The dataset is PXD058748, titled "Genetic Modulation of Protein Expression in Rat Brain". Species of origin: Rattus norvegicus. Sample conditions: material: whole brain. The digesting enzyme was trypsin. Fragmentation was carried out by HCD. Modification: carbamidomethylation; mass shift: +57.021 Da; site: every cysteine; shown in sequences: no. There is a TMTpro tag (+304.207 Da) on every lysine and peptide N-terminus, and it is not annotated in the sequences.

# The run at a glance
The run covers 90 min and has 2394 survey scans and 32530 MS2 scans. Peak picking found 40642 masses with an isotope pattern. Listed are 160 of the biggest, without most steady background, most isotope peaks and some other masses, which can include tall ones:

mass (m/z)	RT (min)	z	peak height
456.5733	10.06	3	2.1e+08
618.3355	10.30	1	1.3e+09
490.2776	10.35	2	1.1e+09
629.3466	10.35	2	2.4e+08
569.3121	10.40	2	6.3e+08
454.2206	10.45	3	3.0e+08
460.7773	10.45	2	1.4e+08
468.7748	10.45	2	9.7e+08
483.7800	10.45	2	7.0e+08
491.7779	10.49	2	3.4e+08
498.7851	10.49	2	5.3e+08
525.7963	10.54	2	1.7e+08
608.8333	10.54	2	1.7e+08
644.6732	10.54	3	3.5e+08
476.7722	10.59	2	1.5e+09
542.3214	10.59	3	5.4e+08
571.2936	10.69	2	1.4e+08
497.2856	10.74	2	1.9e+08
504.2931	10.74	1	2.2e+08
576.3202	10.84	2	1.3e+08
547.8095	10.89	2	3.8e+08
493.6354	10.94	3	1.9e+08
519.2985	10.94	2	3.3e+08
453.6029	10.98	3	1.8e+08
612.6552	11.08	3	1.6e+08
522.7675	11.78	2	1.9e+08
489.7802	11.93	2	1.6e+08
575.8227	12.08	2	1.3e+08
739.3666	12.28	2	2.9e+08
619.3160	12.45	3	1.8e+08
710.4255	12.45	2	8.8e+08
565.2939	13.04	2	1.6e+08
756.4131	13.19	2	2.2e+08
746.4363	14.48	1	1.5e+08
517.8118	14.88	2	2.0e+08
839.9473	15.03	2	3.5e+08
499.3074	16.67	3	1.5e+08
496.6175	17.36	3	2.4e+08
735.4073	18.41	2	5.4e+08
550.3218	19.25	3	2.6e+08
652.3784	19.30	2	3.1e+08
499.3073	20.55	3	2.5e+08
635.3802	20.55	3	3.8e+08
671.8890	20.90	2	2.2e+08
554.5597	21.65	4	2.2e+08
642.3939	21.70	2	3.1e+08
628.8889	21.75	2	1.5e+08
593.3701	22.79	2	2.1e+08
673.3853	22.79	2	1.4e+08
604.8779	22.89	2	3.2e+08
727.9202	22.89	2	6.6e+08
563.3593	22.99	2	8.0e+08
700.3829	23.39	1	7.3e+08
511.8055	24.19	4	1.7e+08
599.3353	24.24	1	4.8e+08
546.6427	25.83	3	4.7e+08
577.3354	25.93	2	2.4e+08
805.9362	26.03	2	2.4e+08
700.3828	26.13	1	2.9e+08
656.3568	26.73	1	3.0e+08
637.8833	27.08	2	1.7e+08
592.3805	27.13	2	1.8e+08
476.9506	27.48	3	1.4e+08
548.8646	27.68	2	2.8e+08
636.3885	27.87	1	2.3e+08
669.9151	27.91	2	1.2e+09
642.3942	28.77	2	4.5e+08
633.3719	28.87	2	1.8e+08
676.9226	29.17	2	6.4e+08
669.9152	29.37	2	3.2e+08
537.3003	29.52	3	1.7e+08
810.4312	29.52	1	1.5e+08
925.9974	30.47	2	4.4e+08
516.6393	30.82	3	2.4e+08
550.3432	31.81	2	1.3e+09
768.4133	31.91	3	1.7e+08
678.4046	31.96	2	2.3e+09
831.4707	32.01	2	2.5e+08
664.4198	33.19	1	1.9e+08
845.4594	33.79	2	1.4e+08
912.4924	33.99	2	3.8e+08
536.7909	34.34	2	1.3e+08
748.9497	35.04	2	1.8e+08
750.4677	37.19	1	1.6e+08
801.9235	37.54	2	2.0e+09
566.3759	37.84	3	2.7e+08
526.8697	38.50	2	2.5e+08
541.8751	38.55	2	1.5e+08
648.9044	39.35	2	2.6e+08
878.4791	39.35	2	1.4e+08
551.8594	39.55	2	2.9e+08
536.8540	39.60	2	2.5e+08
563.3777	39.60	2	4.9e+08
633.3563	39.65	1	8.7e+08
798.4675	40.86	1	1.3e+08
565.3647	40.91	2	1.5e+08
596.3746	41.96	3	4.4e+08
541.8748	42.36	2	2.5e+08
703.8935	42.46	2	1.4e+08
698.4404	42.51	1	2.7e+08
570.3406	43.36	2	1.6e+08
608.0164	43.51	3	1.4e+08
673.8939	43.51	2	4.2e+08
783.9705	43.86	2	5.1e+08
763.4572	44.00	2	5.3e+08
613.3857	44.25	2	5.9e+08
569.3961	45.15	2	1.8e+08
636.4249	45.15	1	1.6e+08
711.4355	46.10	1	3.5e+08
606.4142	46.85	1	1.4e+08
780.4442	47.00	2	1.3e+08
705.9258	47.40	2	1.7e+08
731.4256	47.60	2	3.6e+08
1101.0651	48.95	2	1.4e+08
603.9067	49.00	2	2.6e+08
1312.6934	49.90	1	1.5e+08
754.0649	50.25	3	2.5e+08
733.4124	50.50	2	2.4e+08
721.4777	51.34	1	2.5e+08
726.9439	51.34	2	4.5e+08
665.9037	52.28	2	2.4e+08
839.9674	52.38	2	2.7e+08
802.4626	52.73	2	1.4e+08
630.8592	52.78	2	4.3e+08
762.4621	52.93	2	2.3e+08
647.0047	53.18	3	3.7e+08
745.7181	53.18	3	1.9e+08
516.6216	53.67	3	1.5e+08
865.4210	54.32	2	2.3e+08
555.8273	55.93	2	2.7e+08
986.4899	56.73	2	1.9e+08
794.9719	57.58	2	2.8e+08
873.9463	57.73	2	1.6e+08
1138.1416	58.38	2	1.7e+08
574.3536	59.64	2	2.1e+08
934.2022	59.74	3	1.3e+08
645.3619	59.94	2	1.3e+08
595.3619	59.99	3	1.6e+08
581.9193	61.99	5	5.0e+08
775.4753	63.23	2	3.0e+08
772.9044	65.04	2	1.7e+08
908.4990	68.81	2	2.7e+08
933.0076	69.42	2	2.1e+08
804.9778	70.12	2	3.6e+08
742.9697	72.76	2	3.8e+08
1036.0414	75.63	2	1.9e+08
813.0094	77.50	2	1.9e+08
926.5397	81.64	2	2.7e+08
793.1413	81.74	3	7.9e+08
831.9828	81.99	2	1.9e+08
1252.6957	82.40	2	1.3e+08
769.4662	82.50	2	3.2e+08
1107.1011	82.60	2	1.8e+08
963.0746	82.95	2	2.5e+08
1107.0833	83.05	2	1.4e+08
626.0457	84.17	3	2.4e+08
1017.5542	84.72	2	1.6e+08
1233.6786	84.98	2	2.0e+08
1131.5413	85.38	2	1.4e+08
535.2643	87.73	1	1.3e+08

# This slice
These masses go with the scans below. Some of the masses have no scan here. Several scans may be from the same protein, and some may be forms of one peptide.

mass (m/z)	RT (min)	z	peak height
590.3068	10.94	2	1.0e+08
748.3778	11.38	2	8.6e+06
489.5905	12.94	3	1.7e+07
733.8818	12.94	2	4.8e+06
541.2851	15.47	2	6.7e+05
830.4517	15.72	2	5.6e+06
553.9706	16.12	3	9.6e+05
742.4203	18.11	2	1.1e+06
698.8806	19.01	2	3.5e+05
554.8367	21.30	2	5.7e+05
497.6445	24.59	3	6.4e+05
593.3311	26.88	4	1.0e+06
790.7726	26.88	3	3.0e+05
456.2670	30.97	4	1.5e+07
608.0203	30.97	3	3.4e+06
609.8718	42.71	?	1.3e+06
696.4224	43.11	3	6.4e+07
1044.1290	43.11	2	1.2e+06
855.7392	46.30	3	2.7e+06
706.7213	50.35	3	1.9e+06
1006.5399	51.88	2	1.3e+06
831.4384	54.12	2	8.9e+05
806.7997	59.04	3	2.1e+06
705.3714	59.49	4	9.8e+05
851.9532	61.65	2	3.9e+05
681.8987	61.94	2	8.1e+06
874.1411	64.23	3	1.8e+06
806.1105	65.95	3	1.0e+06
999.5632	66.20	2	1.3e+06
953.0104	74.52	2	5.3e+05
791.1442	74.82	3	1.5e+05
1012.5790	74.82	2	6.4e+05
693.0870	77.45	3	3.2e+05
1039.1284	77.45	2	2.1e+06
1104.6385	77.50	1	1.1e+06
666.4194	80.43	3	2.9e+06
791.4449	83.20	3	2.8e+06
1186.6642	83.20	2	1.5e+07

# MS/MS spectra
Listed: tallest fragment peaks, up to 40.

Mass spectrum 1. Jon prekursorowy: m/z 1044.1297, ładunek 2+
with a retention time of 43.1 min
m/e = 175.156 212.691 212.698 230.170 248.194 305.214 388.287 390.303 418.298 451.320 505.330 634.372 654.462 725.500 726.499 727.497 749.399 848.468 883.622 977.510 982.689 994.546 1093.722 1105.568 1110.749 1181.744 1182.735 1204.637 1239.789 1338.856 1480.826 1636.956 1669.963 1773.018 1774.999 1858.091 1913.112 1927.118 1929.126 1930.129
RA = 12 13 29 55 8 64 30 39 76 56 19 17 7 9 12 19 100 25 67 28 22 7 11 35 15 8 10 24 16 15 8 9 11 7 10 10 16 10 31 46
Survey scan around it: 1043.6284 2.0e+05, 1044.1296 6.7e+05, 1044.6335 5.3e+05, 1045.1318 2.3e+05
Proposed peptide: LSEDVEQVKK (confidence 0.99)
Protein: Syntaxin-1B (Stx1b, P61265)
Matched peaks: 305.214 (intact tag); 390.303 (a1); 418.298 (b1); 451.320 (y1); 505.330 (b2); 634.372 (b3); 749.399 (b4); 848.468 (b5); 883.622 (y2); 977.510 (b6); 982.689 (y3); 1093.722 (y4-NH3); 1105.568 (b7); 1110.749 (y4); 1204.637 (b8); 1239.789 (y5); 1338.856 (y6); 1669.963 (y9)

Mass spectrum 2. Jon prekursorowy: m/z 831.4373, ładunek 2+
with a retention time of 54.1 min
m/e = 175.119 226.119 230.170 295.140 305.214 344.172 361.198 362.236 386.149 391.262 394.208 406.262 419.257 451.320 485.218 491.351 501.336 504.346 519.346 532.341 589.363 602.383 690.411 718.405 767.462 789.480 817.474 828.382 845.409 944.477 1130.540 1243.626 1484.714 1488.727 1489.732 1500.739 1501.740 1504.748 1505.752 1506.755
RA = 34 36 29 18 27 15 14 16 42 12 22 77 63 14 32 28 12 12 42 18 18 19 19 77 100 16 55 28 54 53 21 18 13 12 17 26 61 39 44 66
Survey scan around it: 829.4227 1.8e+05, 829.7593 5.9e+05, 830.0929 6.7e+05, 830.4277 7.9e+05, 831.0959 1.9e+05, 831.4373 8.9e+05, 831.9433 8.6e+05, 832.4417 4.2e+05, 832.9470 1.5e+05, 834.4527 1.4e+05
Proposed peptide: NLGEVPQCVWR (confidence 0.99)
Protein: Leucine rich repeat containing 40 (Lrrc40, A0A8I6GL58)
Matched peaks: 175.119 (y1); 305.214 (intact tag); 344.172 (y2-NH3); 361.198 (y2); 386.149 (internal PQC); 391.262 (a1); 419.257 (b1); 485.218 (internal VPQC); 504.346 (a2); 532.341 (b2); 589.363 (b3); 690.411 (a4); 718.405 (b4); 789.480 (a5); 817.474 (b5); 828.382 (y6-NH3); 845.409 (y6); 944.477 (y7); 1130.540 (y9); 1243.626 (y10)

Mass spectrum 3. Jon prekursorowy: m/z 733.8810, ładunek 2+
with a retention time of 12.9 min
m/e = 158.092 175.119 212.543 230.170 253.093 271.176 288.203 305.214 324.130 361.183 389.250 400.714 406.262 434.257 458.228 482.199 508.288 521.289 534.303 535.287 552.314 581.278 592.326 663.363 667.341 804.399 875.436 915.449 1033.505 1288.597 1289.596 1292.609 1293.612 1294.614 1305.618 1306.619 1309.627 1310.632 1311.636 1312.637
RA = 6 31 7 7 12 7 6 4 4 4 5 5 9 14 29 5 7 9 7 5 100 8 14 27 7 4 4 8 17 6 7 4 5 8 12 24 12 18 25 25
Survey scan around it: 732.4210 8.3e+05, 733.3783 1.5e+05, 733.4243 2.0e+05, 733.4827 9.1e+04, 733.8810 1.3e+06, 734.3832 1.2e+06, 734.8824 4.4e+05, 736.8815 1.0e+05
Proposed peptide: ESAAHDYTLR (confidence 0.99)
Protein: Protein tyrosine phosphatase SH-PTP2 (Q62987)
Matched peaks: 158.092 (y1-NH3); 175.119 (y1); 253.093 (internal HD); 271.176 (y2-NH3); 288.203 (y2); 305.214 (intact tag); 324.130 (internal AHD); 389.250 (y3); 400.714 (b5 2+); 406.262 (a1); 434.257 (b1); 458.228 (b6 2+); 521.289 (b2); 534.303 (y4-H2O); 535.287 (y4-NH3); 552.314 (y4); 581.278 (b8-H2O 2+); 592.326 (b3); 663.363 (b4); 667.341 (y5); 804.399 (y6); 875.436 (y7); 915.449 (b6); 1033.505 (y9)

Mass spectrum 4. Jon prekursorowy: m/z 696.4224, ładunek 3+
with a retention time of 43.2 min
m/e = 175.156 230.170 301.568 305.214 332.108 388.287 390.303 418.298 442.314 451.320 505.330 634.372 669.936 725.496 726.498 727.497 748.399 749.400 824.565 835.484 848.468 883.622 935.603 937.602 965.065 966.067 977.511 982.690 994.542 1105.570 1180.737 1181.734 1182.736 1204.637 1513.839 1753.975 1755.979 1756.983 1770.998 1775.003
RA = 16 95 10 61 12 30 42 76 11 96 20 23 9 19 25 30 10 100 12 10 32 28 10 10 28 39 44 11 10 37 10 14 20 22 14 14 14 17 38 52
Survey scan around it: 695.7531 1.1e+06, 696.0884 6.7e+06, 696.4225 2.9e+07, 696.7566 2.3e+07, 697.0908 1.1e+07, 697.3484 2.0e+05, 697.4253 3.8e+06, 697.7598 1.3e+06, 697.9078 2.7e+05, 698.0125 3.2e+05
The same neutral mass as scan 1, in a different charge state and at about the same time. Shared peaks include that scan's b4, b5, b6, b7, b8, y1, y2 and y3.
Proposed peptide: LSEDVEQVKK (confidence 0.99)
Protein: Syntaxin-1B (Stx1b, P61265)
Matched peaks: 305.214 (intact tag); 332.108 (internal SED); 390.303 (a1); 418.298 (b1); 442.314 (y2 2+); 451.320 (y1); 505.330 (b2); 634.372 (b3); 669.936 (y6 2+); 749.400 (b4); 835.484 (y9 2+); 848.468 (b5); 883.622 (y2); 977.511 (b6); 982.690 (y3); 1105.570 (b7); 1204.637 (b8)

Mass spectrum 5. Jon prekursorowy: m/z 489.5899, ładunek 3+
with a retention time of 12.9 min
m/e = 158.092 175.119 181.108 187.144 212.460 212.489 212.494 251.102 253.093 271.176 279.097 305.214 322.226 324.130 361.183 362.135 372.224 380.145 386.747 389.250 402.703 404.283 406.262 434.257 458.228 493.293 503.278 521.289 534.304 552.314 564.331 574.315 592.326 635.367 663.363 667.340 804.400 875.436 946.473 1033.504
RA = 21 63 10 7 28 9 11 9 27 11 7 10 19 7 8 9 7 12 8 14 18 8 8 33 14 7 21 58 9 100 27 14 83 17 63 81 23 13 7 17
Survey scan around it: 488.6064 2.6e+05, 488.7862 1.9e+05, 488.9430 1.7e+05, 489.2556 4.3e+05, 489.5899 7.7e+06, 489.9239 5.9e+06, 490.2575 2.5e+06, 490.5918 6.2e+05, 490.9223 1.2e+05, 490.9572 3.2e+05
Same neutral mass as scan 3, at another charge and at about the same time. Shared peaks include that scan's b6 2+, y1, y3, y4, y5, y6, y7 and y9.
Proposed peptide: ESAAHDYTLR (confidence 0.99)
Protein: Protein tyrosine phosphatase SH-PTP2 (Q62987)
Matched peaks: 158.092 (y1-NH3); 175.119 (y1); 251.102 (internal DY-CO); 253.093 (internal HD); 271.176 (y2-NH3); 279.097 (internal DY); 305.214 (intact tag); 324.130 (internal AHD); 362.135 (internal DYT-H2O); 372.224 (y3-NH3); 380.145 (internal DYT); 389.250 (y3); 402.703 (y6 2+); 406.262 (a1); 434.257 (b1); 458.228 (b6 2+); 493.293 (a2); 503.278 (b2-H2O); 521.289 (b2); 534.304 (y4-H2O); 552.314 (y4); 564.331 (a3); 574.315 (b3-H2O); 592.326 (b3); 635.367 (a4); 663.363 (b4); 667.340 (y5); 804.400 (y6); 875.436 (y7); 946.473 (y8); 1033.504 (y9)

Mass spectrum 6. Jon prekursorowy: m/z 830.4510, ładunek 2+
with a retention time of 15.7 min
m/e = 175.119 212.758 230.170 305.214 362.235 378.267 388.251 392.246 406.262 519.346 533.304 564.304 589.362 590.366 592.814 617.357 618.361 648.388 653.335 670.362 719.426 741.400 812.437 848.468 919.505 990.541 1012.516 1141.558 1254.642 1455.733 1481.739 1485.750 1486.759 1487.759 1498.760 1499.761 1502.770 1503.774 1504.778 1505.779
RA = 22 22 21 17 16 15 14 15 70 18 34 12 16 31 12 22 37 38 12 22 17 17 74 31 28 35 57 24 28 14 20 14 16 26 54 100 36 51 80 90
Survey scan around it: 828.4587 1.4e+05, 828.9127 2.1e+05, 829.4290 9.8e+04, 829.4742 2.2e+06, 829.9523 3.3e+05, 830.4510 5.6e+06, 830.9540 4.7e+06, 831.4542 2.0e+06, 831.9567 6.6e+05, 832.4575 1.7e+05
Proposed peptide: TIEAEAAHGTVTR (confidence 0.99)
Protein: Isocitrate dehydrogenase [NADP], mitochondrial (Idh2, P56574)
Matched peaks: 175.119 (y1); 305.214 (intact tag); 378.267 (a1); 406.262 (b1); 519.346 (b2); 533.304 (y5); 564.304 (b8 2+); 592.814 (b9 2+); 648.388 (b3); 653.335 (y6-NH3); 670.362 (y6); 719.426 (b4); 741.400 (y7); 812.437 (y8); 848.468 (b5); 919.505 (b6); 990.541 (b7); 1012.516 (y10); 1141.558 (y11); 1254.642 (y12)

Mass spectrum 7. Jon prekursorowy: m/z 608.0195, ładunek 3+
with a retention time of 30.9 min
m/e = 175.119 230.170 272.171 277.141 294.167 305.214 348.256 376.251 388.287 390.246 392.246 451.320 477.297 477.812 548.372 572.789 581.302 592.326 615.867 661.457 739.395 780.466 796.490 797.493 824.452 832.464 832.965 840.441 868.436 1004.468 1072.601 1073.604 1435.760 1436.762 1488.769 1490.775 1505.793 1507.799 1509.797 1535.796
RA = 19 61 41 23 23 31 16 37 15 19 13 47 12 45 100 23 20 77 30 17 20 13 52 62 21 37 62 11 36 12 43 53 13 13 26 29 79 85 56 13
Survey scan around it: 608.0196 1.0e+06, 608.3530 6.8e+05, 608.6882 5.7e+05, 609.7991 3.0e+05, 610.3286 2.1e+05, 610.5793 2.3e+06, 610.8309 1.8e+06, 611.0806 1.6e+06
Proposed peptide: ATDFEHRIPK (confidence 0.99)
Protein: ATP-dependent 6-phosphofructokinase, platelet type (Pfkp, P47860)
Matched peaks: 305.214 (intact tag); 348.256 (a1); 376.251 (b1); 451.320 (y1); 477.297 (b2); 477.812 (y5 2+); 548.372 (y2); 572.789 (b7-NH3 2+); 581.302 (b7 2+); 592.326 (b3); 615.867 (y7 2+); 661.457 (y3); 739.395 (b4); 840.441 (a5); 868.436 (b5)

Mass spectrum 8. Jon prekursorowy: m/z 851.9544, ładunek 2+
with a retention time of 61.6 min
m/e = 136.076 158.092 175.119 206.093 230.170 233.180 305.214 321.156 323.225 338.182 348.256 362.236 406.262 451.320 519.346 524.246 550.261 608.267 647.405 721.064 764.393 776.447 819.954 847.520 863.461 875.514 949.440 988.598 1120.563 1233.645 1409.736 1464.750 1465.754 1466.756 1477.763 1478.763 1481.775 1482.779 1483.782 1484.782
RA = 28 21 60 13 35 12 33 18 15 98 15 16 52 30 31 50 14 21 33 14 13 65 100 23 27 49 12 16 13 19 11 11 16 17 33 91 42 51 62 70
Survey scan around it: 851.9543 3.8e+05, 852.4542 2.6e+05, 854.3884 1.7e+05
Proposed peptide: TLQEVLTM(+15.99)EYR (confidence 0.99)
Protein: 3-hydroxyisobutyryl-CoA hydrolase, mitochondrial (Hibch, Q5XIE6)
Matched peaks: 136.076 (imm. Y); 158.092 (y1-NH3); 175.119 (y1); 305.214 (intact tag); 321.156 (y2-NH3); 338.182 (y2); 406.262 (b1); 519.346 (b2); 550.261 (y4-CH4SO); 647.405 (b3); 764.393 (y6-CH4SO); 776.447 (b4); 819.954 (precursor-CH4SO 2+); 847.520 (a5); 863.461 (y7-CH4SO); 875.514 (b5); 988.598 (b6); 1120.563 (y9-CH4SO); 1233.645 (y10-CH4SO)

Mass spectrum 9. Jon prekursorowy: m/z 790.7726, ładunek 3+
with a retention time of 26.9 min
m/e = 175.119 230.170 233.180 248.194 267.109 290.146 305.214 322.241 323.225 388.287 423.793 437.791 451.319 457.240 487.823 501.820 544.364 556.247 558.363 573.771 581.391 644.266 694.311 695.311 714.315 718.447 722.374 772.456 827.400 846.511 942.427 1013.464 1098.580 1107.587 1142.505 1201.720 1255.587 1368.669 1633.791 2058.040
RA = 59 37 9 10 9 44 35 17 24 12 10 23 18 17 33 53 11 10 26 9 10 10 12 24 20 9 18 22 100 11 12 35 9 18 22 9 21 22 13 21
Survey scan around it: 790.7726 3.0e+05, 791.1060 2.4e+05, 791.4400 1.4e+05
Proposed peptide: KHQLLEADISAHEDR (confidence 0.99)
Protein: Spectrin alpha chain, non-erythrocytic 1 (Sptan1, P16086)
Matched peaks: 175.119 (y1); 267.109 (internal HE); 290.146 (y2); 305.214 (intact tag); 437.791 (b2 2+); 501.820 (b3 2+); 556.247 (y4); 558.363 (b4 2+); 714.315 (y6); 772.456 (b8 2+); 827.400 (y7); 942.427 (y8); 1013.464 (y9); 1142.505 (y10); 1255.587 (y11); 1368.669 (y12); 1633.791 (y14)

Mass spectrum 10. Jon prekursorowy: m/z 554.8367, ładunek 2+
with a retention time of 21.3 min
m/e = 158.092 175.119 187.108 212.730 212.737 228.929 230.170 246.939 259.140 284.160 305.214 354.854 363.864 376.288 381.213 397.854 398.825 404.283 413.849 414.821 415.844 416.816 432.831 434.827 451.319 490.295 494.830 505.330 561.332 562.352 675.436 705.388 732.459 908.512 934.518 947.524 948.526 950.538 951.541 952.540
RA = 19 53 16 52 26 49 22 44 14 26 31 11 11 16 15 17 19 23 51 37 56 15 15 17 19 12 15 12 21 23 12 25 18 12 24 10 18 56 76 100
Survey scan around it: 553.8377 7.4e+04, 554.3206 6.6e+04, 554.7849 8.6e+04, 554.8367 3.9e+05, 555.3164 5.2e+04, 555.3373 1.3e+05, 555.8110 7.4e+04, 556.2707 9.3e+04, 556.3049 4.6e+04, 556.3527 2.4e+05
Proposed peptide: VTGLGTTR (confidence 0.99)
Protein: E3 ubiquitin-protein ligase (Hectd1, D3ZLS5)
Matched peaks: 158.092 (y1-NH3); 175.119 (y1); 259.140 (y2-NH3); 305.214 (intact tag); 376.288 (a1); 404.283 (b1); 505.330 (b2); 562.352 (b3); 675.436 (b4); 705.388 (y7); 732.459 (b5)

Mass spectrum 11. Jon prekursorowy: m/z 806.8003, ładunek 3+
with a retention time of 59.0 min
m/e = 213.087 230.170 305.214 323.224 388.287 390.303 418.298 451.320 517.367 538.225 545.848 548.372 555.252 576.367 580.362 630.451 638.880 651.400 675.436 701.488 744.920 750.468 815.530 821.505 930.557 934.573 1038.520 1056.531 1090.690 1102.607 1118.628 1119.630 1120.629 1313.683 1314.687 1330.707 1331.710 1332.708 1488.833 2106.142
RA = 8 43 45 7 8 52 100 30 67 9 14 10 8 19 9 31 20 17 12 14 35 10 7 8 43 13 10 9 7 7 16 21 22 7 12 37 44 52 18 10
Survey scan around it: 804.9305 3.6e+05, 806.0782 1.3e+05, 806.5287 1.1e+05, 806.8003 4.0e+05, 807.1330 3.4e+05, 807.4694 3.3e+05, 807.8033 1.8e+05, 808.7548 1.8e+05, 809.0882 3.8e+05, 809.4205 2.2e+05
Proposed peptide: IVLANDPDADRLAVAEK (confidence 0.99)
Protein: Phosphoglucomutase 2 (Pgm2, F7FLB2)
Matched peaks: 213.087 (internal DP); 305.214 (intact tag); 390.303 (a1); 418.298 (b1); 451.320 (y1); 517.367 (b2); 545.848 (y7 2+); 555.252 (internal PDADR); 580.362 (y2); 630.451 (b3); 638.880 (y9 2+); 651.400 (y3); 701.488 (b4); 744.920 (y11 2+); 750.468 (y4); 815.530 (b5); 821.505 (y5); 930.557 (b6); 1090.690 (y7); 1488.833 (y11)

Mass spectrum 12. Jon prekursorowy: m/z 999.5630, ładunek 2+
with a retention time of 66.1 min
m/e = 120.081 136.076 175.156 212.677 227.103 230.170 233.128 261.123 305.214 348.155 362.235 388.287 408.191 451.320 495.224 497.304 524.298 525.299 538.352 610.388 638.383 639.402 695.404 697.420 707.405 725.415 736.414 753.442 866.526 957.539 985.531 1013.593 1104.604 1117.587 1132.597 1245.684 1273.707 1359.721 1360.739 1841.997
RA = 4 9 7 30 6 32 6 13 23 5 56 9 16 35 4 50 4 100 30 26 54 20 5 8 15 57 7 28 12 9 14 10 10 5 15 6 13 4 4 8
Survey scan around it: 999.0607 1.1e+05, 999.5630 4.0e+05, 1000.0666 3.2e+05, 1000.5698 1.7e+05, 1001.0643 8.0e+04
Proposed peptide: GYISPYFINTSK (confidence 0.99)
Protein: 60 kDa heat shock protein, mitochondrial (Hspd1, P63039)
Matched peaks: 120.081 (imm. F); 136.076 (imm. Y); 233.128 (internal PY-CO); 261.123 (internal PY); 305.214 (intact tag); 348.155 (internal SPY); 362.235 (b1); 408.191 (internal PYF); 451.320 (y1); 495.224 (internal SPYF); 497.304 (a2); 525.299 (b2); 538.352 (y2); 610.388 (a3); 638.383 (b3); 639.402 (y3); 697.420 (a4); 707.405 (b4-H2O); 725.415 (b4); 736.414 (y4-NH3); 753.442 (y4); 866.526 (y5); 957.539 (a6); 985.531 (b6); 1013.593 (y6); 1104.604 (a7); 1132.597 (b7); 1245.684 (b8); 1273.707 (y8); 1359.721 (b9); 1360.739 (y9)

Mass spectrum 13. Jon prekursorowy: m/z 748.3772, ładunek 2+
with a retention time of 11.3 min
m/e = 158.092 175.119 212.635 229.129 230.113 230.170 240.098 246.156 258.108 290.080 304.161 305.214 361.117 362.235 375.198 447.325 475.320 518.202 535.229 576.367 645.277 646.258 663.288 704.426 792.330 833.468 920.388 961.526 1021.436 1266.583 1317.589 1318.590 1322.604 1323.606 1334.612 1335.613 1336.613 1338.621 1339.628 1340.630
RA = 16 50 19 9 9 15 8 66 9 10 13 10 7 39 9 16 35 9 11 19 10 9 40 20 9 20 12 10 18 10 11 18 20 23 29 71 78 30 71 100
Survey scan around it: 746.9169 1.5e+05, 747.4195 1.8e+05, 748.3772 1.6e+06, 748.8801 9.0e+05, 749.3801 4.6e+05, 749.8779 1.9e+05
Proposed peptide: GITQEQCEAR (confidence 0.99)
Protein: Lysosomal alpha-glucosidase (Gaa, Q6P7A9)
Matched peaks: 158.092 (y1-NH3); 175.119 (y1); 229.129 (y2-NH3); 230.113 (internal TQ); 240.098 (internal QE-H2O); 246.156 (y2); 258.108 (internal QE); 290.080 (internal CE); 305.214 (intact tag); 361.117 (internal CEA); 362.235 (b1); 375.198 (y3); 447.325 (a2); 475.320 (b2); 518.202 (y4-NH3); 535.229 (y4); 576.367 (b3); 645.277 (y5-H2O); 646.258 (y5-NH3); 663.288 (y5); 704.426 (b4); 792.330 (y6); 833.468 (b5); 920.388 (y7); 961.526 (b6); 1021.436 (y8)

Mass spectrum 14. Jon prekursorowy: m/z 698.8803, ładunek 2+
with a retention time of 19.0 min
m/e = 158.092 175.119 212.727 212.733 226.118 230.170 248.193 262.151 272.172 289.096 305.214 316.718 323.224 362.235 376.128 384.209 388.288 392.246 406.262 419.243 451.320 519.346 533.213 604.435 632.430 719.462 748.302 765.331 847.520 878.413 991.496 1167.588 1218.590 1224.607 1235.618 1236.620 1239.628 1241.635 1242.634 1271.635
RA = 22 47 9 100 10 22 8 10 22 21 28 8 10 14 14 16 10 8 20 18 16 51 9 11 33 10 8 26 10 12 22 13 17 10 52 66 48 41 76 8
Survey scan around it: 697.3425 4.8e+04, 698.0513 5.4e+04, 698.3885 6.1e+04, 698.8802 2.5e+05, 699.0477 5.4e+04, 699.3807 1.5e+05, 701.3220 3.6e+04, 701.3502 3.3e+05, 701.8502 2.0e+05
Proposed peptide: TLISQCQSR (confidence 0.99)
Protein: Dedicator of cytokinesis protein 4 (Dock4, A0A8I5ZNR8)
Matched peaks: 158.092 (y1-NH3); 175.119 (y1); 262.151 (y2); 305.214 (intact tag); 376.128 (internal SQC); 406.262 (b1); 519.346 (b2); 533.213 (y4-NH3); 604.435 (a3); 632.430 (b3); 719.462 (b4); 748.302 (y6-NH3); 765.331 (y6); 847.520 (b5); 878.413 (y7); 991.496 (y8)

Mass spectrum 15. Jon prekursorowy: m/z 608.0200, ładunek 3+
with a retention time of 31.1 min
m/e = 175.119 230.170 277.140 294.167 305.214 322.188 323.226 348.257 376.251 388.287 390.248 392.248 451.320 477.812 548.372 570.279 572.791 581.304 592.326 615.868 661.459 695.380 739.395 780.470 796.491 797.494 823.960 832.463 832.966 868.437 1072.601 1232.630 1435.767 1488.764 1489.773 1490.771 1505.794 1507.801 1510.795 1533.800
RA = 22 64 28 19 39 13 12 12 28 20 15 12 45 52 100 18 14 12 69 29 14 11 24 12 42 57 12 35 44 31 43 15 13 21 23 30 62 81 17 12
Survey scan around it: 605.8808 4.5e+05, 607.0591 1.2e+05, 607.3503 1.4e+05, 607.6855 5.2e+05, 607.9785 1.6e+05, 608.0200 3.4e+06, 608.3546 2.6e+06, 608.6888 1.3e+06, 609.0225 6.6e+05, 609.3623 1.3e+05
Same precursor as scan 7 and at about the same time. Shared peaks include scan 7's b4, b5, b7 2+, y1, y2, y3, y5 2+ and y7 2+.
Proposed peptide: ATDFEHRIPK (confidence 0.99)
Protein: ATP-dependent 6-phosphofructokinase, platelet type (Pfkp, P47860)
Matched peaks: 305.214 (intact tag); 348.257 (a1); 376.251 (b1); 451.320 (y1); 477.812 (y5 2+); 548.372 (y2); 570.279 (internal FEHR); 572.791 (b7-NH3 2+); 581.304 (b7 2+); 592.326 (b3); 615.868 (y7 2+); 661.459 (y3); 739.395 (b4); 868.437 (b5)

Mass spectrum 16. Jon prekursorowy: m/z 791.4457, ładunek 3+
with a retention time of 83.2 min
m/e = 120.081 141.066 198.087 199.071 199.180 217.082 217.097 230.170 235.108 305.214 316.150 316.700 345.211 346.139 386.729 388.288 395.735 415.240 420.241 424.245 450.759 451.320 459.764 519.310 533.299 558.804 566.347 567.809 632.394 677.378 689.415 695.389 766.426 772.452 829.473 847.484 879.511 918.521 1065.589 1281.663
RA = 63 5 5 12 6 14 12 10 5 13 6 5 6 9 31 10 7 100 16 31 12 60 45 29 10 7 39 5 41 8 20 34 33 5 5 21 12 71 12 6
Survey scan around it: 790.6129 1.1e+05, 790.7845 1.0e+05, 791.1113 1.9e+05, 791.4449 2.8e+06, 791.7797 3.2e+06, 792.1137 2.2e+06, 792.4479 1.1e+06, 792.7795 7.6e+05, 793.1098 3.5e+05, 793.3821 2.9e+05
Proposed peptide: DVLGTGAFSEVILAEDK (confidence 0.99)
Protein: Calcium/calmodulin-dependent protein kinase type 1 (Camk1, Q63450)
Matched peaks: 120.081 (imm. F); 199.071 (internal SE-H2O); 217.082 (internal SE); 217.097 (internal FS-H2O); 235.108 (internal FS); 305.214 (intact tag); 316.150 (internal SEV); 420.241 (b1); 451.320 (y1); 519.310 (b2); 566.347 (y2); 632.394 (b3); 677.378 (y3-H2O); 689.415 (b4); 695.389 (y3); 766.426 (y4); 772.452 (b5-H2O); 829.473 (b6-H2O); 847.484 (b6); 879.511 (y5); 918.521 (b7); 1065.589 (b8); 1281.663 (b10)

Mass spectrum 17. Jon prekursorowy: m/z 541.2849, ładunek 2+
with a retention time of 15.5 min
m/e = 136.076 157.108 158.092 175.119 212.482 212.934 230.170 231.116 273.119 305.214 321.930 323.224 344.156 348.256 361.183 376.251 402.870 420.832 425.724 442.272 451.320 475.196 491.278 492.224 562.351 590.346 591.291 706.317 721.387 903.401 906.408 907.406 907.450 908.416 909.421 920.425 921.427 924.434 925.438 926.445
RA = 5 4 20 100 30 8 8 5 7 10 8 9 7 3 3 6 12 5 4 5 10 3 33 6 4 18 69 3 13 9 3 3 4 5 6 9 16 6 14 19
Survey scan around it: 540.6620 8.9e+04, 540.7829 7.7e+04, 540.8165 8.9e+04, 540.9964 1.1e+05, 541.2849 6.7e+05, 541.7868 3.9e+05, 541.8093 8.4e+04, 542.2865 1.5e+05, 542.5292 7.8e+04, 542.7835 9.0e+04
Proposed peptide: ADVMADR (confidence 0.95)
Protein: Sirtuin 3 (Sirt3, A0A8I5XWT5)
Matched peaks: 157.108 (y1-H2O); 158.092 (y1-NH3); 175.119 (y1); 231.116 (internal VM); 273.119 (y2-NH3); 305.214 (intact tag); 344.156 (y3-NH3); 348.256 (a1); 361.183 (y3); 376.251 (b1); 475.196 (y4-NH3); 491.278 (b2); 492.224 (y4); 562.351 (a3); 590.346 (b3); 591.291 (y5); 706.317 (y6); 721.387 (b4); 907.450 (b6)

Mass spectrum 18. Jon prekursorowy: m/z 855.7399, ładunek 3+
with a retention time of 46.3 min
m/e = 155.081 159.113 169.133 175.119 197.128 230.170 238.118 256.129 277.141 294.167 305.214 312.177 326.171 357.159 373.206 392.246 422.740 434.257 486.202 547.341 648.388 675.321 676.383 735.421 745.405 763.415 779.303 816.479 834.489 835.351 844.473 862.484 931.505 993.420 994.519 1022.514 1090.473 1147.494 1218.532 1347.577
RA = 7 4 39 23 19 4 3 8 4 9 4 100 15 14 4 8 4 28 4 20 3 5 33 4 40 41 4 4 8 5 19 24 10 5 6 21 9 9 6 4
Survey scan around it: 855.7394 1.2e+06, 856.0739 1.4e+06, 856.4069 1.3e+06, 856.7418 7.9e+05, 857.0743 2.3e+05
Proposed peptide: ELESVCPVEAGPGTCTFDHR (confidence 0.99)
Protein: 2',5'-phosphodiesterase 12 (Pde12, Q6AXQ5)
Matched peaks: 155.081 (internal GP); 169.133 (internal PV-CO); 175.119 (y1); 197.128 (internal PV); 238.118 (internal PGT-H2O); 256.129 (internal PGT); 294.167 (y2-H2O); 305.214 (intact tag); 312.177 (y2); 326.171 (internal PVE); 357.159 (internal VCP); 434.257 (b1); 486.202 (internal CPVE); 547.341 (b2); 648.388 (a3); 675.321 (y5); 676.383 (b3); 735.421 (a4); 745.405 (b4-H2O); 763.415 (b4); 834.489 (a5); 835.351 (y6); 844.473 (b5-H2O); 862.484 (b5); 993.420 (y8); 994.519 (a6); 1022.514 (b6); 1090.473 (y9); 1147.494 (y10); 1218.532 (y11); 1347.577 (y12)

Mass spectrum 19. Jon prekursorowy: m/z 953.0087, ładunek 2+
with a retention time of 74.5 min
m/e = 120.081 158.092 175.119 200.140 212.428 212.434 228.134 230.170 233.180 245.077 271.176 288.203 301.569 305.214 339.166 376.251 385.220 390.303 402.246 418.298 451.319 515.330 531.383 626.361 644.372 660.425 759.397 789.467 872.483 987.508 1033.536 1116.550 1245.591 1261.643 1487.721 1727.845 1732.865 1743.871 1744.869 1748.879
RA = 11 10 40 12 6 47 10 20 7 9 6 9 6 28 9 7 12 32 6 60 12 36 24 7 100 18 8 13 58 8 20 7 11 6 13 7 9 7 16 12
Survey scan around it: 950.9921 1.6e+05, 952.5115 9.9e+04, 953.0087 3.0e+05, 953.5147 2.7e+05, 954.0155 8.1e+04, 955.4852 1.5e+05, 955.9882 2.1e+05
Proposed peptide: LLEEEDLDELNIR (confidence 0.99)
Protein: SAM and SH3 domain containing 1 (Sash1, A0A8I6GLI1)
Matched peaks: 158.092 (y1-NH3); 175.119 (y1); 200.140 (internal LN-CO); 228.134 (internal LN); 245.077 (internal ED); 271.176 (y2-NH3); 288.203 (y2); 305.214 (intact tag); 385.220 (y3-NH3); 390.303 (a1); 402.246 (y3); 418.298 (b1); 515.330 (y4); 531.383 (b2); 626.361 (y5-H2O); 644.372 (y5); 660.425 (b3); 759.397 (y6); 789.467 (b4); 872.483 (y7); 987.508 (y8); 1033.536 (b6); 1116.550 (y9); 1245.591 (y10); 1261.643 (b8); 1487.721 (y12)

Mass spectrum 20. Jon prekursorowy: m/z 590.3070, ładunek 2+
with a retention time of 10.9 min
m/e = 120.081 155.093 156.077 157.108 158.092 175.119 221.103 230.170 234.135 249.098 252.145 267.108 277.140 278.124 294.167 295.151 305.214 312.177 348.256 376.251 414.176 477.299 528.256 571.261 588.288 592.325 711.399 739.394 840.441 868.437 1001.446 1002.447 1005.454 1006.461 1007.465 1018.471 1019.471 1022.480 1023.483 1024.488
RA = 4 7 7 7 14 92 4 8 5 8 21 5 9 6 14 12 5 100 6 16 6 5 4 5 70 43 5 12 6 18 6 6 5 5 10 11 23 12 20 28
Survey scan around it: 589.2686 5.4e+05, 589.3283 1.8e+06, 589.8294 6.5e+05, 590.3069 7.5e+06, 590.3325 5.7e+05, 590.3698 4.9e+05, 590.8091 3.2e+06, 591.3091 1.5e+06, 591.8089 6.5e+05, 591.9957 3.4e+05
Relative to scan 7, the neutral mass is about 642.44 Da lighter. Shared peaks include that scan's b1, b2, b3, b4 and b5.
Proposed peptide: ATDFEHR (confidence 0.99)
Protein: ATP-dependent 6-phosphofructokinase, platelet type (Pfkp, P47860)
Matched peaks: 120.081 (imm. F); 157.108 (y1-H2O); 158.092 (y1-NH3); 175.119 (y1); 249.098 (internal EH-H2O); 267.108 (internal EH); 294.167 (y2-H2O); 295.151 (y2-NH3); 305.214 (intact tag); 312.177 (y2); 348.256 (a1); 376.251 (b1); 414.176 (internal FEH); 477.299 (b2); 571.261 (y4-NH3); 588.288 (y4); 592.325 (b3); 711.399 (a4); 739.394 (b4); 840.441 (a5); 868.437 (b5)

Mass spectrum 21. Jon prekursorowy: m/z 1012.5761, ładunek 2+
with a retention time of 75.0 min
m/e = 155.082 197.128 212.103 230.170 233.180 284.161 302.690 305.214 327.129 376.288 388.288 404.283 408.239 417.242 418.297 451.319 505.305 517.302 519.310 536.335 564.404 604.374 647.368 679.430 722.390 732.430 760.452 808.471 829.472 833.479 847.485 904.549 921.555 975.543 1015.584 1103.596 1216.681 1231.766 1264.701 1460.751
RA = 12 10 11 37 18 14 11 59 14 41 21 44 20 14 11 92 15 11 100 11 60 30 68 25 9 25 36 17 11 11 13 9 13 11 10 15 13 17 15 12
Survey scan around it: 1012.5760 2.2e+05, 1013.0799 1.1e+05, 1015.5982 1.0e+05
Proposed peptide: VDQLSQQLEDLK (confidence 0.99)
Protein: Protein phosphatase 1, regulatory subunit 13B (Ppp1r13b, A0ABK0LM46)
Matched peaks: 305.214 (intact tag); 376.288 (a1); 404.283 (b1); 451.319 (y1); 519.310 (b2); 564.404 (y2); 647.368 (b3); 679.430 (y3); 760.452 (b4); 808.471 (y4); 829.472 (b5-H2O); 847.485 (b5); 921.555 (y5); 975.543 (b6); 1103.596 (b7); 1216.681 (b8); 1264.701 (y8); 1460.751 (b10)

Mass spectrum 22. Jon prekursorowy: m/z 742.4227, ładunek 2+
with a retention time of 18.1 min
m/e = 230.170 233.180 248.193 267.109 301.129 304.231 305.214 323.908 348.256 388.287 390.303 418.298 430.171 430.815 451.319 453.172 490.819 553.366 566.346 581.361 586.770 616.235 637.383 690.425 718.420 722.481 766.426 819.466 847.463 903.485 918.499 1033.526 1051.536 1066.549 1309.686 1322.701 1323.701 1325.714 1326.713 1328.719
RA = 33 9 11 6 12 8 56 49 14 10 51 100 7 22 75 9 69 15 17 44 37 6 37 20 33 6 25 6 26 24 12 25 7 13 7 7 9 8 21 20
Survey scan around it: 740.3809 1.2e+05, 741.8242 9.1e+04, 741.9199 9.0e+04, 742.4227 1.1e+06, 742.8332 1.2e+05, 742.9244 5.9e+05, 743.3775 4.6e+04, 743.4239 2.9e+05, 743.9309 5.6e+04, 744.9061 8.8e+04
Proposed peptide: LYHEADK (confidence 0.99)
Protein: TIP41-like protein (Tiprl, A2VCX1)
Matched peaks: 267.109 (internal HE); 301.129 (internal YH); 305.214 (intact tag); 390.303 (a1); 418.298 (b1); 430.171 (internal YHE); 451.319 (y1); 453.172 (internal HEAD); 553.366 (a2); 566.346 (y2); 581.361 (b2); 637.383 (y3); 690.425 (a3); 718.420 (b3); 766.426 (y4); 819.466 (a4); 847.463 (b4); 903.485 (y5); 918.499 (b5); 1033.526 (b6); 1066.549 (y6)

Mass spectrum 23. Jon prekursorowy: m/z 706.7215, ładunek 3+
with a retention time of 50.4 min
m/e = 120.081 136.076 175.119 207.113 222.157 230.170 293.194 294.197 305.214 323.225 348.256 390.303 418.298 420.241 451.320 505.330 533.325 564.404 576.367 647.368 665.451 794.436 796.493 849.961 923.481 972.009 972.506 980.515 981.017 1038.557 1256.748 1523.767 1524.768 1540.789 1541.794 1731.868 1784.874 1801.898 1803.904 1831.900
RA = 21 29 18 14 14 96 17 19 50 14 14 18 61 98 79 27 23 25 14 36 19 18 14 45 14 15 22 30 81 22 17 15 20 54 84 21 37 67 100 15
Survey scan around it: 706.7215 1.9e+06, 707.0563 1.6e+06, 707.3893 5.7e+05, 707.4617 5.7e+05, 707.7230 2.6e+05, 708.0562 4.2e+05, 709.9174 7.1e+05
Proposed peptide: DLNFERGGEMTLK (confidence 0.99)
Protein: Protein NDRG2 (Ndrg2, Q8VBU2)
Matched peaks: 120.081 (imm. F); 305.214 (intact tag); 420.241 (b1); 451.320 (y1); 505.330 (a2); 533.325 (b2); 564.404 (y2); 647.368 (b3); 665.451 (y3); 794.436 (b4); 796.493 (y4); 849.961 (y12 2+); 923.481 (b5)

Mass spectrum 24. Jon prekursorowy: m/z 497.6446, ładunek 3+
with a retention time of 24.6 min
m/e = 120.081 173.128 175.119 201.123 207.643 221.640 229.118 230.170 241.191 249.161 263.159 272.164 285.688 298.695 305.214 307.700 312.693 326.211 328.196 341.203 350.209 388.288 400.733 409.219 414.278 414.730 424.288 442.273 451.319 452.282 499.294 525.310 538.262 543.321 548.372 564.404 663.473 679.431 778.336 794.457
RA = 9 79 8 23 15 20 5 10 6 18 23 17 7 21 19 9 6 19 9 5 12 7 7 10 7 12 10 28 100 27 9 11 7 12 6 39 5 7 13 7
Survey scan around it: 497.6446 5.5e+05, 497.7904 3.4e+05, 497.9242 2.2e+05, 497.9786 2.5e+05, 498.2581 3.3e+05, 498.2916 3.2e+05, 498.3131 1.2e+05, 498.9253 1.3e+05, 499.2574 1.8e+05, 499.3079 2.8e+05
Proposed peptide: HTVGEVIK (confidence 0.99)
Protein: non-specific serine/threonine protein kinase (Nek1, D3ZB99)
Matched peaks: 173.128 (internal TV-CO); 201.123 (internal TV); 221.640 (b1 2+); 229.118 (internal EV); 263.159 (b2-H2O 2+); 272.164 (b2 2+); 305.214 (intact tag); 312.693 (b3-H2O 2+); 341.203 (b4-H2O 2+); 350.209 (b4 2+); 414.278 (a1); 414.730 (b5 2+); 442.273 (b1); 451.319 (y1); 525.310 (b2-H2O); 543.321 (b2); 564.404 (y2); 663.473 (y3)

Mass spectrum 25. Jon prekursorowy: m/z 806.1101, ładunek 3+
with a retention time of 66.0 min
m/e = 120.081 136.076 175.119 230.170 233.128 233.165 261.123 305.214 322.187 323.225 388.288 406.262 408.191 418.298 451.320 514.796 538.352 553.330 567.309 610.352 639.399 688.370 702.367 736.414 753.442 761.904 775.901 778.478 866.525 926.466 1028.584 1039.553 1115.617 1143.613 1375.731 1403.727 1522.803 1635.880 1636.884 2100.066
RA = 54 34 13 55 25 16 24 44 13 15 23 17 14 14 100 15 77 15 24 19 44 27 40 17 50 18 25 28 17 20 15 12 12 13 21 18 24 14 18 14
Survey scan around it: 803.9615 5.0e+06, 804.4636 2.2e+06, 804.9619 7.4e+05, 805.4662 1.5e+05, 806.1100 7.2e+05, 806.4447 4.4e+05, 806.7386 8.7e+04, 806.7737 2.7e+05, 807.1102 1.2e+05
Against scan 12, the neutral mass is about 418.20 Da heavier. The peaks in common include scan 12's y1, y2, y3, y4 and y5. Moved by the same mass: that scan's b4 to 1143.613 (b7 here), b6 to 1403.727 (b9 here).
Proposed peptide: FDRGYISPYFINTSK (confidence 0.99)
Protein: 60 kDa heat shock protein, mitochondrial (Hspd1, P63039)
Matched peaks: 120.081 (imm. F); 136.076 (imm. Y); 233.128 (internal PY-CO); 261.123 (internal PY); 305.214 (intact tag); 408.191 (internal PYF); 451.320 (y1); 538.352 (y2); 567.309 (b2); 639.399 (y3); 702.367 (b9 2+); 736.414 (y4-NH3); 753.442 (y4); 775.901 (b10 2+); 866.525 (y5); 926.466 (b5-NH3); 1039.553 (b6-NH3); 1115.617 (a7); 1143.613 (b7); 1375.731 (a9); 1403.727 (b9); 1636.884 (y11)

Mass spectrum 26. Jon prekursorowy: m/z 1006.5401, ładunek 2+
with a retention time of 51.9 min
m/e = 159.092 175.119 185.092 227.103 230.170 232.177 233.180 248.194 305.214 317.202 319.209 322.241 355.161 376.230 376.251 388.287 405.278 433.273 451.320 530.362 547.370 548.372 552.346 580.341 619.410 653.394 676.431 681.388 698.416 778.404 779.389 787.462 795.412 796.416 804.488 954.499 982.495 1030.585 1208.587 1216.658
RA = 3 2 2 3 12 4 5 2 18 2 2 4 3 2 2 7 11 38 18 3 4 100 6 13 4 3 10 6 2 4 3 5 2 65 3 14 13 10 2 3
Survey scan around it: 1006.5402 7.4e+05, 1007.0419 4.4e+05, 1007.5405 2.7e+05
Proposed peptide: QFTDWPEQGAPK (confidence 0.99)
Protein: Receptor-type tyrosine-protein phosphatase S (Ptprs, Q64605)
Matched peaks: 159.092 (imm. W); 227.103 (internal PE); 305.214 (intact tag); 355.161 (internal PEQ); 405.278 (a1); 433.273 (b1); 451.320 (y1); 530.362 (y2-H2O); 548.372 (y2); 552.346 (a2); 580.341 (b2); 619.410 (y3); 653.394 (a3); 676.431 (y4); 681.388 (b3); 778.404 (b4-H2O); 779.389 (b4-NH3); 787.462 (y5-NH3); 796.416 (b4); 804.488 (y5); 954.499 (a5); 982.495 (b5); 1030.585 (y7); 1208.587 (b7); 1216.658 (y8)

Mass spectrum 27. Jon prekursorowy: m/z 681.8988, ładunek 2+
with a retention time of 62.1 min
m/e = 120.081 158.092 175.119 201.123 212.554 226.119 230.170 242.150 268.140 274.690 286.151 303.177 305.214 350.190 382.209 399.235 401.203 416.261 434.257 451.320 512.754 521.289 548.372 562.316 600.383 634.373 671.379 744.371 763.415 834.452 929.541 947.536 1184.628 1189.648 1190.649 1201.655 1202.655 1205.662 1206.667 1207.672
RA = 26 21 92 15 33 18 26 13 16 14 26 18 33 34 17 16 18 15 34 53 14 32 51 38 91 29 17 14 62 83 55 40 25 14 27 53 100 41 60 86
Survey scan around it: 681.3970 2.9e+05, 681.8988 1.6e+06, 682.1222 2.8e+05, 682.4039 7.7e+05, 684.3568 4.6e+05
Proposed peptide: ESLEALLQR (confidence 0.99)
Protein: Pre-mRNA-processing factor 6 (Prpf6, A1A5S1)
Matched peaks: 158.092 (y1-NH3); 175.119 (y1); 201.123 (internal SL); 242.150 (internal LQ); 286.151 (y2-NH3); 303.177 (y2); 305.214 (intact tag); 399.235 (y3-NH3); 401.203 (internal SLEA); 416.261 (y3); 434.257 (b1); 521.289 (b2); 600.383 (y5); 634.373 (b3); 763.415 (b4); 834.452 (b5); 929.541 (y8); 947.536 (b6)

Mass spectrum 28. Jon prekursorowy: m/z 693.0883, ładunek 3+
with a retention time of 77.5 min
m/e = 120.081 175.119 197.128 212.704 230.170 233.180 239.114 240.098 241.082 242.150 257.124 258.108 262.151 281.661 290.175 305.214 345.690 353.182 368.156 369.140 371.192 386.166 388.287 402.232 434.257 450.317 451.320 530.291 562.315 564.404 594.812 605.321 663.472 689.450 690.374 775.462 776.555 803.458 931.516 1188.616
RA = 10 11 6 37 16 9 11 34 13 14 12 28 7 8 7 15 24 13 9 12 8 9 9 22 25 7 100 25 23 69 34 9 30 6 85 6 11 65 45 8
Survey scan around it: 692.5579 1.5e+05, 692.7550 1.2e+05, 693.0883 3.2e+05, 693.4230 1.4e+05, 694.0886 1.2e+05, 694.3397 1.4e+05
Proposed peptide: EQQLQQELLVLK (confidence 0.99)
Protein: Histone deacetylase (Hdac5, A0A8I6G4R8)
Matched peaks: 240.098 (internal QE-H2O); 242.150 (internal QL); 257.124 (internal QQ); 258.108 (internal QE); 305.214 (intact tag); 353.182 (internal QEL-H2O); 368.156 (internal QQE-H2O); 371.192 (internal QEL); 386.166 (internal QQE); 434.257 (b1); 451.320 (y1); 562.315 (b2); 564.404 (y2); 663.472 (y3); 690.374 (b3); 775.462 (a4); 776.555 (y4); 803.458 (b4); 931.516 (b5); 1188.616 (b7)

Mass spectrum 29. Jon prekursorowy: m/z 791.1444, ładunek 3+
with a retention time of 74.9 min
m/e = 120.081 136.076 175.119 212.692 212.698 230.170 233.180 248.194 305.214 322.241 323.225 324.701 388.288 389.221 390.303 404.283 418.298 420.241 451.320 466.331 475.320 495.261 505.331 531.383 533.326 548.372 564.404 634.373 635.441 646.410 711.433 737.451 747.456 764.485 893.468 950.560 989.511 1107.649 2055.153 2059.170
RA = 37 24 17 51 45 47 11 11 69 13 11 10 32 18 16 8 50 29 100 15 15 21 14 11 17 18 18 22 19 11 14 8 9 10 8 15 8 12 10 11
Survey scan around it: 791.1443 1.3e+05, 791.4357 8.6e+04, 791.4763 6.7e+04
Proposed peptide: LSELNQKWEALK (confidence 0.99)
Protein: Spectrin alpha chain, non-erythrocytic 1 (Sptan1, P16086)
Matched peaks: 305.214 (intact tag); 390.303 (a1); 418.298 (b1); 451.320 (y1); 505.331 (b2); 564.404 (y2); 634.373 (b3); 635.441 (y3); 711.433 (b7 2+); 747.456 (b4); 764.485 (y4); 950.560 (y5)

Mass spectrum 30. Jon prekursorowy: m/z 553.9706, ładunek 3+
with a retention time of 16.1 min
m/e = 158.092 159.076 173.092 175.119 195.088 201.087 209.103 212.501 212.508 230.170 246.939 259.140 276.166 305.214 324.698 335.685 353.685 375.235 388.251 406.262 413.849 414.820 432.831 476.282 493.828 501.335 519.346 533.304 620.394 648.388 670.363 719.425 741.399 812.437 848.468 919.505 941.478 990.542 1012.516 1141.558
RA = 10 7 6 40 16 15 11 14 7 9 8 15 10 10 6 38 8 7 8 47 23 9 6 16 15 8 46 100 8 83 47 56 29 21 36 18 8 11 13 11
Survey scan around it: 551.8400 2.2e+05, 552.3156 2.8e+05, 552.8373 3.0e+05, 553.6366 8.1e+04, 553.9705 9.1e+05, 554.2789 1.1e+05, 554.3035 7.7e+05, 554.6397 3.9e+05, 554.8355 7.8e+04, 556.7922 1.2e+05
Same neutral mass as scan 6, at another charge and at about the same time. The peaks in common include scan 6's b7, y1, y5, y6, y7, y8, y10 and y11.
Proposed peptide: TIEAEAAHGTVTR (confidence 0.99)
Protein: Isocitrate dehydrogenase [NADP], mitochondrial (Idh2, P56574)
Matched peaks: 158.092 (y1-NH3); 159.076 (internal GT); 173.092 (internal EA-CO); 175.119 (y1); 195.088 (internal HG); 201.087 (internal EA); 209.103 (internal AH); 259.140 (y2-NH3); 276.166 (y2); 305.214 (intact tag); 335.685 (y6 2+); 375.235 (y3); 406.262 (b1); 476.282 (y4); 501.335 (b2-H2O); 519.346 (b2); 533.304 (y5); 620.394 (a3); 648.388 (b3); 670.363 (y6); 719.425 (b4); 741.399 (y7); 812.437 (y8); 848.468 (b5); 919.505 (b6); 941.478 (y9); 990.542 (b7); 1012.516 (y10); 1141.558 (y11)

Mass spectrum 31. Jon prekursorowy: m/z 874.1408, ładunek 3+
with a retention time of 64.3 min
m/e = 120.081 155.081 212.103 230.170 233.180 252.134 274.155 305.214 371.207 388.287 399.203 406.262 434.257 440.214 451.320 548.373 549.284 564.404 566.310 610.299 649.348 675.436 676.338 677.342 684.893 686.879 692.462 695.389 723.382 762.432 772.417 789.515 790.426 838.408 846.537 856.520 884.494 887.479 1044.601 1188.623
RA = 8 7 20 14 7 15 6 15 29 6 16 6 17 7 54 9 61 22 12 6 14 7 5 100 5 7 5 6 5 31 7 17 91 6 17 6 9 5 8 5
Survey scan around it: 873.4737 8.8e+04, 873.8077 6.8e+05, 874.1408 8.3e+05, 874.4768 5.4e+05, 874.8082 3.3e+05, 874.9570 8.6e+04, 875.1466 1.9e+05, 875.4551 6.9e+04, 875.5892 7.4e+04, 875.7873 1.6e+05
Proposed peptide: EDQLPPGFPNIDM(+15.99)GPQLK (confidence 0.90)
Protein: Receptor-type tyrosine-protein phosphatase S (Ptprs, Q64605)
Matched peaks: 120.081 (imm. F); 155.081 (internal PG); 212.103 (internal PN); 252.134 (internal PPG); 305.214 (intact tag); 399.203 (internal PPGF); 406.262 (a1); 434.257 (b1); 440.214 (internal PNID); 451.320 (y1); 549.284 (b2); 564.404 (y2); 610.299 (internal PPGFPN); 649.348 (a3); 675.436 (y3-NH3); 677.342 (b3); 692.462 (y3); 762.432 (a4); 772.417 (b4-H2O); 789.515 (y4); 790.426 (b4); 846.537 (y5); 887.479 (b5); 1044.601 (y7-CH4SO); 1188.623 (b8)

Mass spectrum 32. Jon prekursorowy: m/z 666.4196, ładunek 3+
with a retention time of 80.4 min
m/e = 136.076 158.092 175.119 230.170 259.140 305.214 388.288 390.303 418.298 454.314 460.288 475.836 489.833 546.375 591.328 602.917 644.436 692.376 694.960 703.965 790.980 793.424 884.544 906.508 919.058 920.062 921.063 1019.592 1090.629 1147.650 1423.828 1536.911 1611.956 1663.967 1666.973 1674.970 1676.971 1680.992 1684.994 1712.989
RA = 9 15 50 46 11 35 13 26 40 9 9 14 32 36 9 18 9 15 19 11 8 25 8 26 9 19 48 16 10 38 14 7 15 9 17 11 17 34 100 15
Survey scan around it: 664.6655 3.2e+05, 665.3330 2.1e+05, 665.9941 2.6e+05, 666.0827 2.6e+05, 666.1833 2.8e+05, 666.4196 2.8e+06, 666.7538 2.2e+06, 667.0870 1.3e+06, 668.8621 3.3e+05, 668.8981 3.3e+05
Proposed peptide: LKGAILTTMLATR (confidence 0.99)
Protein: Calcium/calmodulin-dependent protein kinase type II subunit alpha (Camk2a, P11275) (or a close relative)
Matched peaks: 158.092 (y1-NH3); 175.119 (y1); 259.140 (y2-NH3); 305.214 (intact tag); 390.303 (a1); 418.298 (b1); 454.314 (b3 2+); 460.288 (y4); 489.833 (b4 2+); 546.375 (b5 2+); 591.328 (y5); 602.917 (b6 2+); 644.436 (b7-H2O 2+); 692.376 (y6); 694.960 (b8-H2O 2+); 703.965 (b8 2+); 793.424 (y7); 906.508 (y8); 1019.592 (y9); 1090.629 (y10); 1147.650 (y11)

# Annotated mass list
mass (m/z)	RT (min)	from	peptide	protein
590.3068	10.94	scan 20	ATDFEHR	Pfkp
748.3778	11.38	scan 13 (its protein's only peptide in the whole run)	GITQEQCEAR	Gaa (rests on one peptide)
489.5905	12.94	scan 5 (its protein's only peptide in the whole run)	ESAAHDYTLR	Protein tyrosine phosphatase SH-PTP2 (Q62987) (rests on one peptide)
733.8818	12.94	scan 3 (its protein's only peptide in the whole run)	ESAAHDYTLR	Protein tyrosine phosphatase SH-PTP2 (Q62987) (rests on one peptide)
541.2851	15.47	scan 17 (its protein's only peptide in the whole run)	ADVMADR	Sirt3 (rests on one peptide)
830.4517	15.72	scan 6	TIEAEAAHGTVTR	Idh2
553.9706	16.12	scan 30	TIEAEAAHGTVTR	Idh2
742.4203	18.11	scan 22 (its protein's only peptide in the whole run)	LYHEADK	Tiprl (rests on one peptide)
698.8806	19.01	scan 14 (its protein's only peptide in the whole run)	TLISQCQSR	Dock4 (rests on one peptide)
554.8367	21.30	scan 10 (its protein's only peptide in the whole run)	VTGLGTTR	Hectd1 (rests on one peptide)
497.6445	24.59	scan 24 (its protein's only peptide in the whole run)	HTVGEVIK	Nek1 (rests on one peptide)
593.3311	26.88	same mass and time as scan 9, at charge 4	KHQLLEADISAHEDR	Sptan1
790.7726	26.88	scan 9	KHQLLEADISAHEDR	Sptan1
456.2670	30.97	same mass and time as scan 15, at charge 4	ATDFEHRIPK	Pfkp
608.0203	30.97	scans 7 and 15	ATDFEHRIPK	Pfkp
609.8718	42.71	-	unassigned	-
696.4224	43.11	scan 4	LSEDVEQVKK	Stx1b
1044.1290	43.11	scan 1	LSEDVEQVKK	Stx1b
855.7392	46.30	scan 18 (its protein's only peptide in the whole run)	ELESVCPVEAGPGTCTFDHR	Pde12 (rests on one peptide)
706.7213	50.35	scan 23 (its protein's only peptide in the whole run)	DLNFERGGEMTLK	Ndrg2 (rests on one peptide)
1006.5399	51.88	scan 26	QFTDWPEQGAPK	Ptprs
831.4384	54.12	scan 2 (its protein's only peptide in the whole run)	NLGEVPQCVWR	Lrrc40 (rests on one peptide)
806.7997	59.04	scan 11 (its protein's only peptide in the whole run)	IVLANDPDADRLAVAEK	Pgm2 (rests on one peptide)
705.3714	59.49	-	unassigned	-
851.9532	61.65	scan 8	TLQEVLTM(+15.99)EYR	Hibch
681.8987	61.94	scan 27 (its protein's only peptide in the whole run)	ESLEALLQR	Prpf6 (rests on one peptide)
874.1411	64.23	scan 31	EDQLPPGFPNIDM(+15.99)GPQLK	Ptprs
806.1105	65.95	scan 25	FDRGYISPYFINTSK	Hspd1
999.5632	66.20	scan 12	GYISPYFINTSK	Hspd1
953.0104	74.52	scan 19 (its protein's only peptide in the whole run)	LLEEEDLDELNIR	Sash1 (rests on one peptide)
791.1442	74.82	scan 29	LSELNQKWEALK	Sptan1
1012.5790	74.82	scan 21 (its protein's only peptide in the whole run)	VDQLSQQLEDLK	Ppp1r13b (rests on one peptide)
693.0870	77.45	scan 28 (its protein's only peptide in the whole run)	EQQLQQELLVLK	Hdac5 (rests on one peptide)
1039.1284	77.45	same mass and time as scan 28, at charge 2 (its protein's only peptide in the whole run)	EQQLQQELLVLK	Hdac5 (rests on one peptide)
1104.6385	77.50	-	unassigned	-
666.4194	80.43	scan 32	LKGAILTTMLATR	Camk2a (or a close relative)
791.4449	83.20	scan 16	DVLGTGAFSEVILAEDK	Camk1
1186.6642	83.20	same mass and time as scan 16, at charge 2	DVLGTGAFSEVILAEDK	Camk1

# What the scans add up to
- Scans 7, 15 and 20: 2 peptides of ATP-dependent 6-phosphofructokinase, platelet type (Pfkp, P47860). These scans cover residues 738-747 of its 788 residues.
- Scans 9 and 29: 2 peptides of Spectrin alpha chain, non-erythrocytic 1 (Sptan1, P16086). These scans cover residues 865-876 and 1699-1713 of its 2472 residues.
- Scans 12 and 25: 2 peptides of 60 kDa heat shock protein, mitochondrial (Hspd1, P63039). These scans cover residues 219-233 of its 573 residues.
- Scans 26 and 31: 2 peptides of Receptor-type tyrosine-protein phosphatase S (Ptprs, Q64605). These scans cover residues 127-144 and 1799-1810 of its 1907 residues.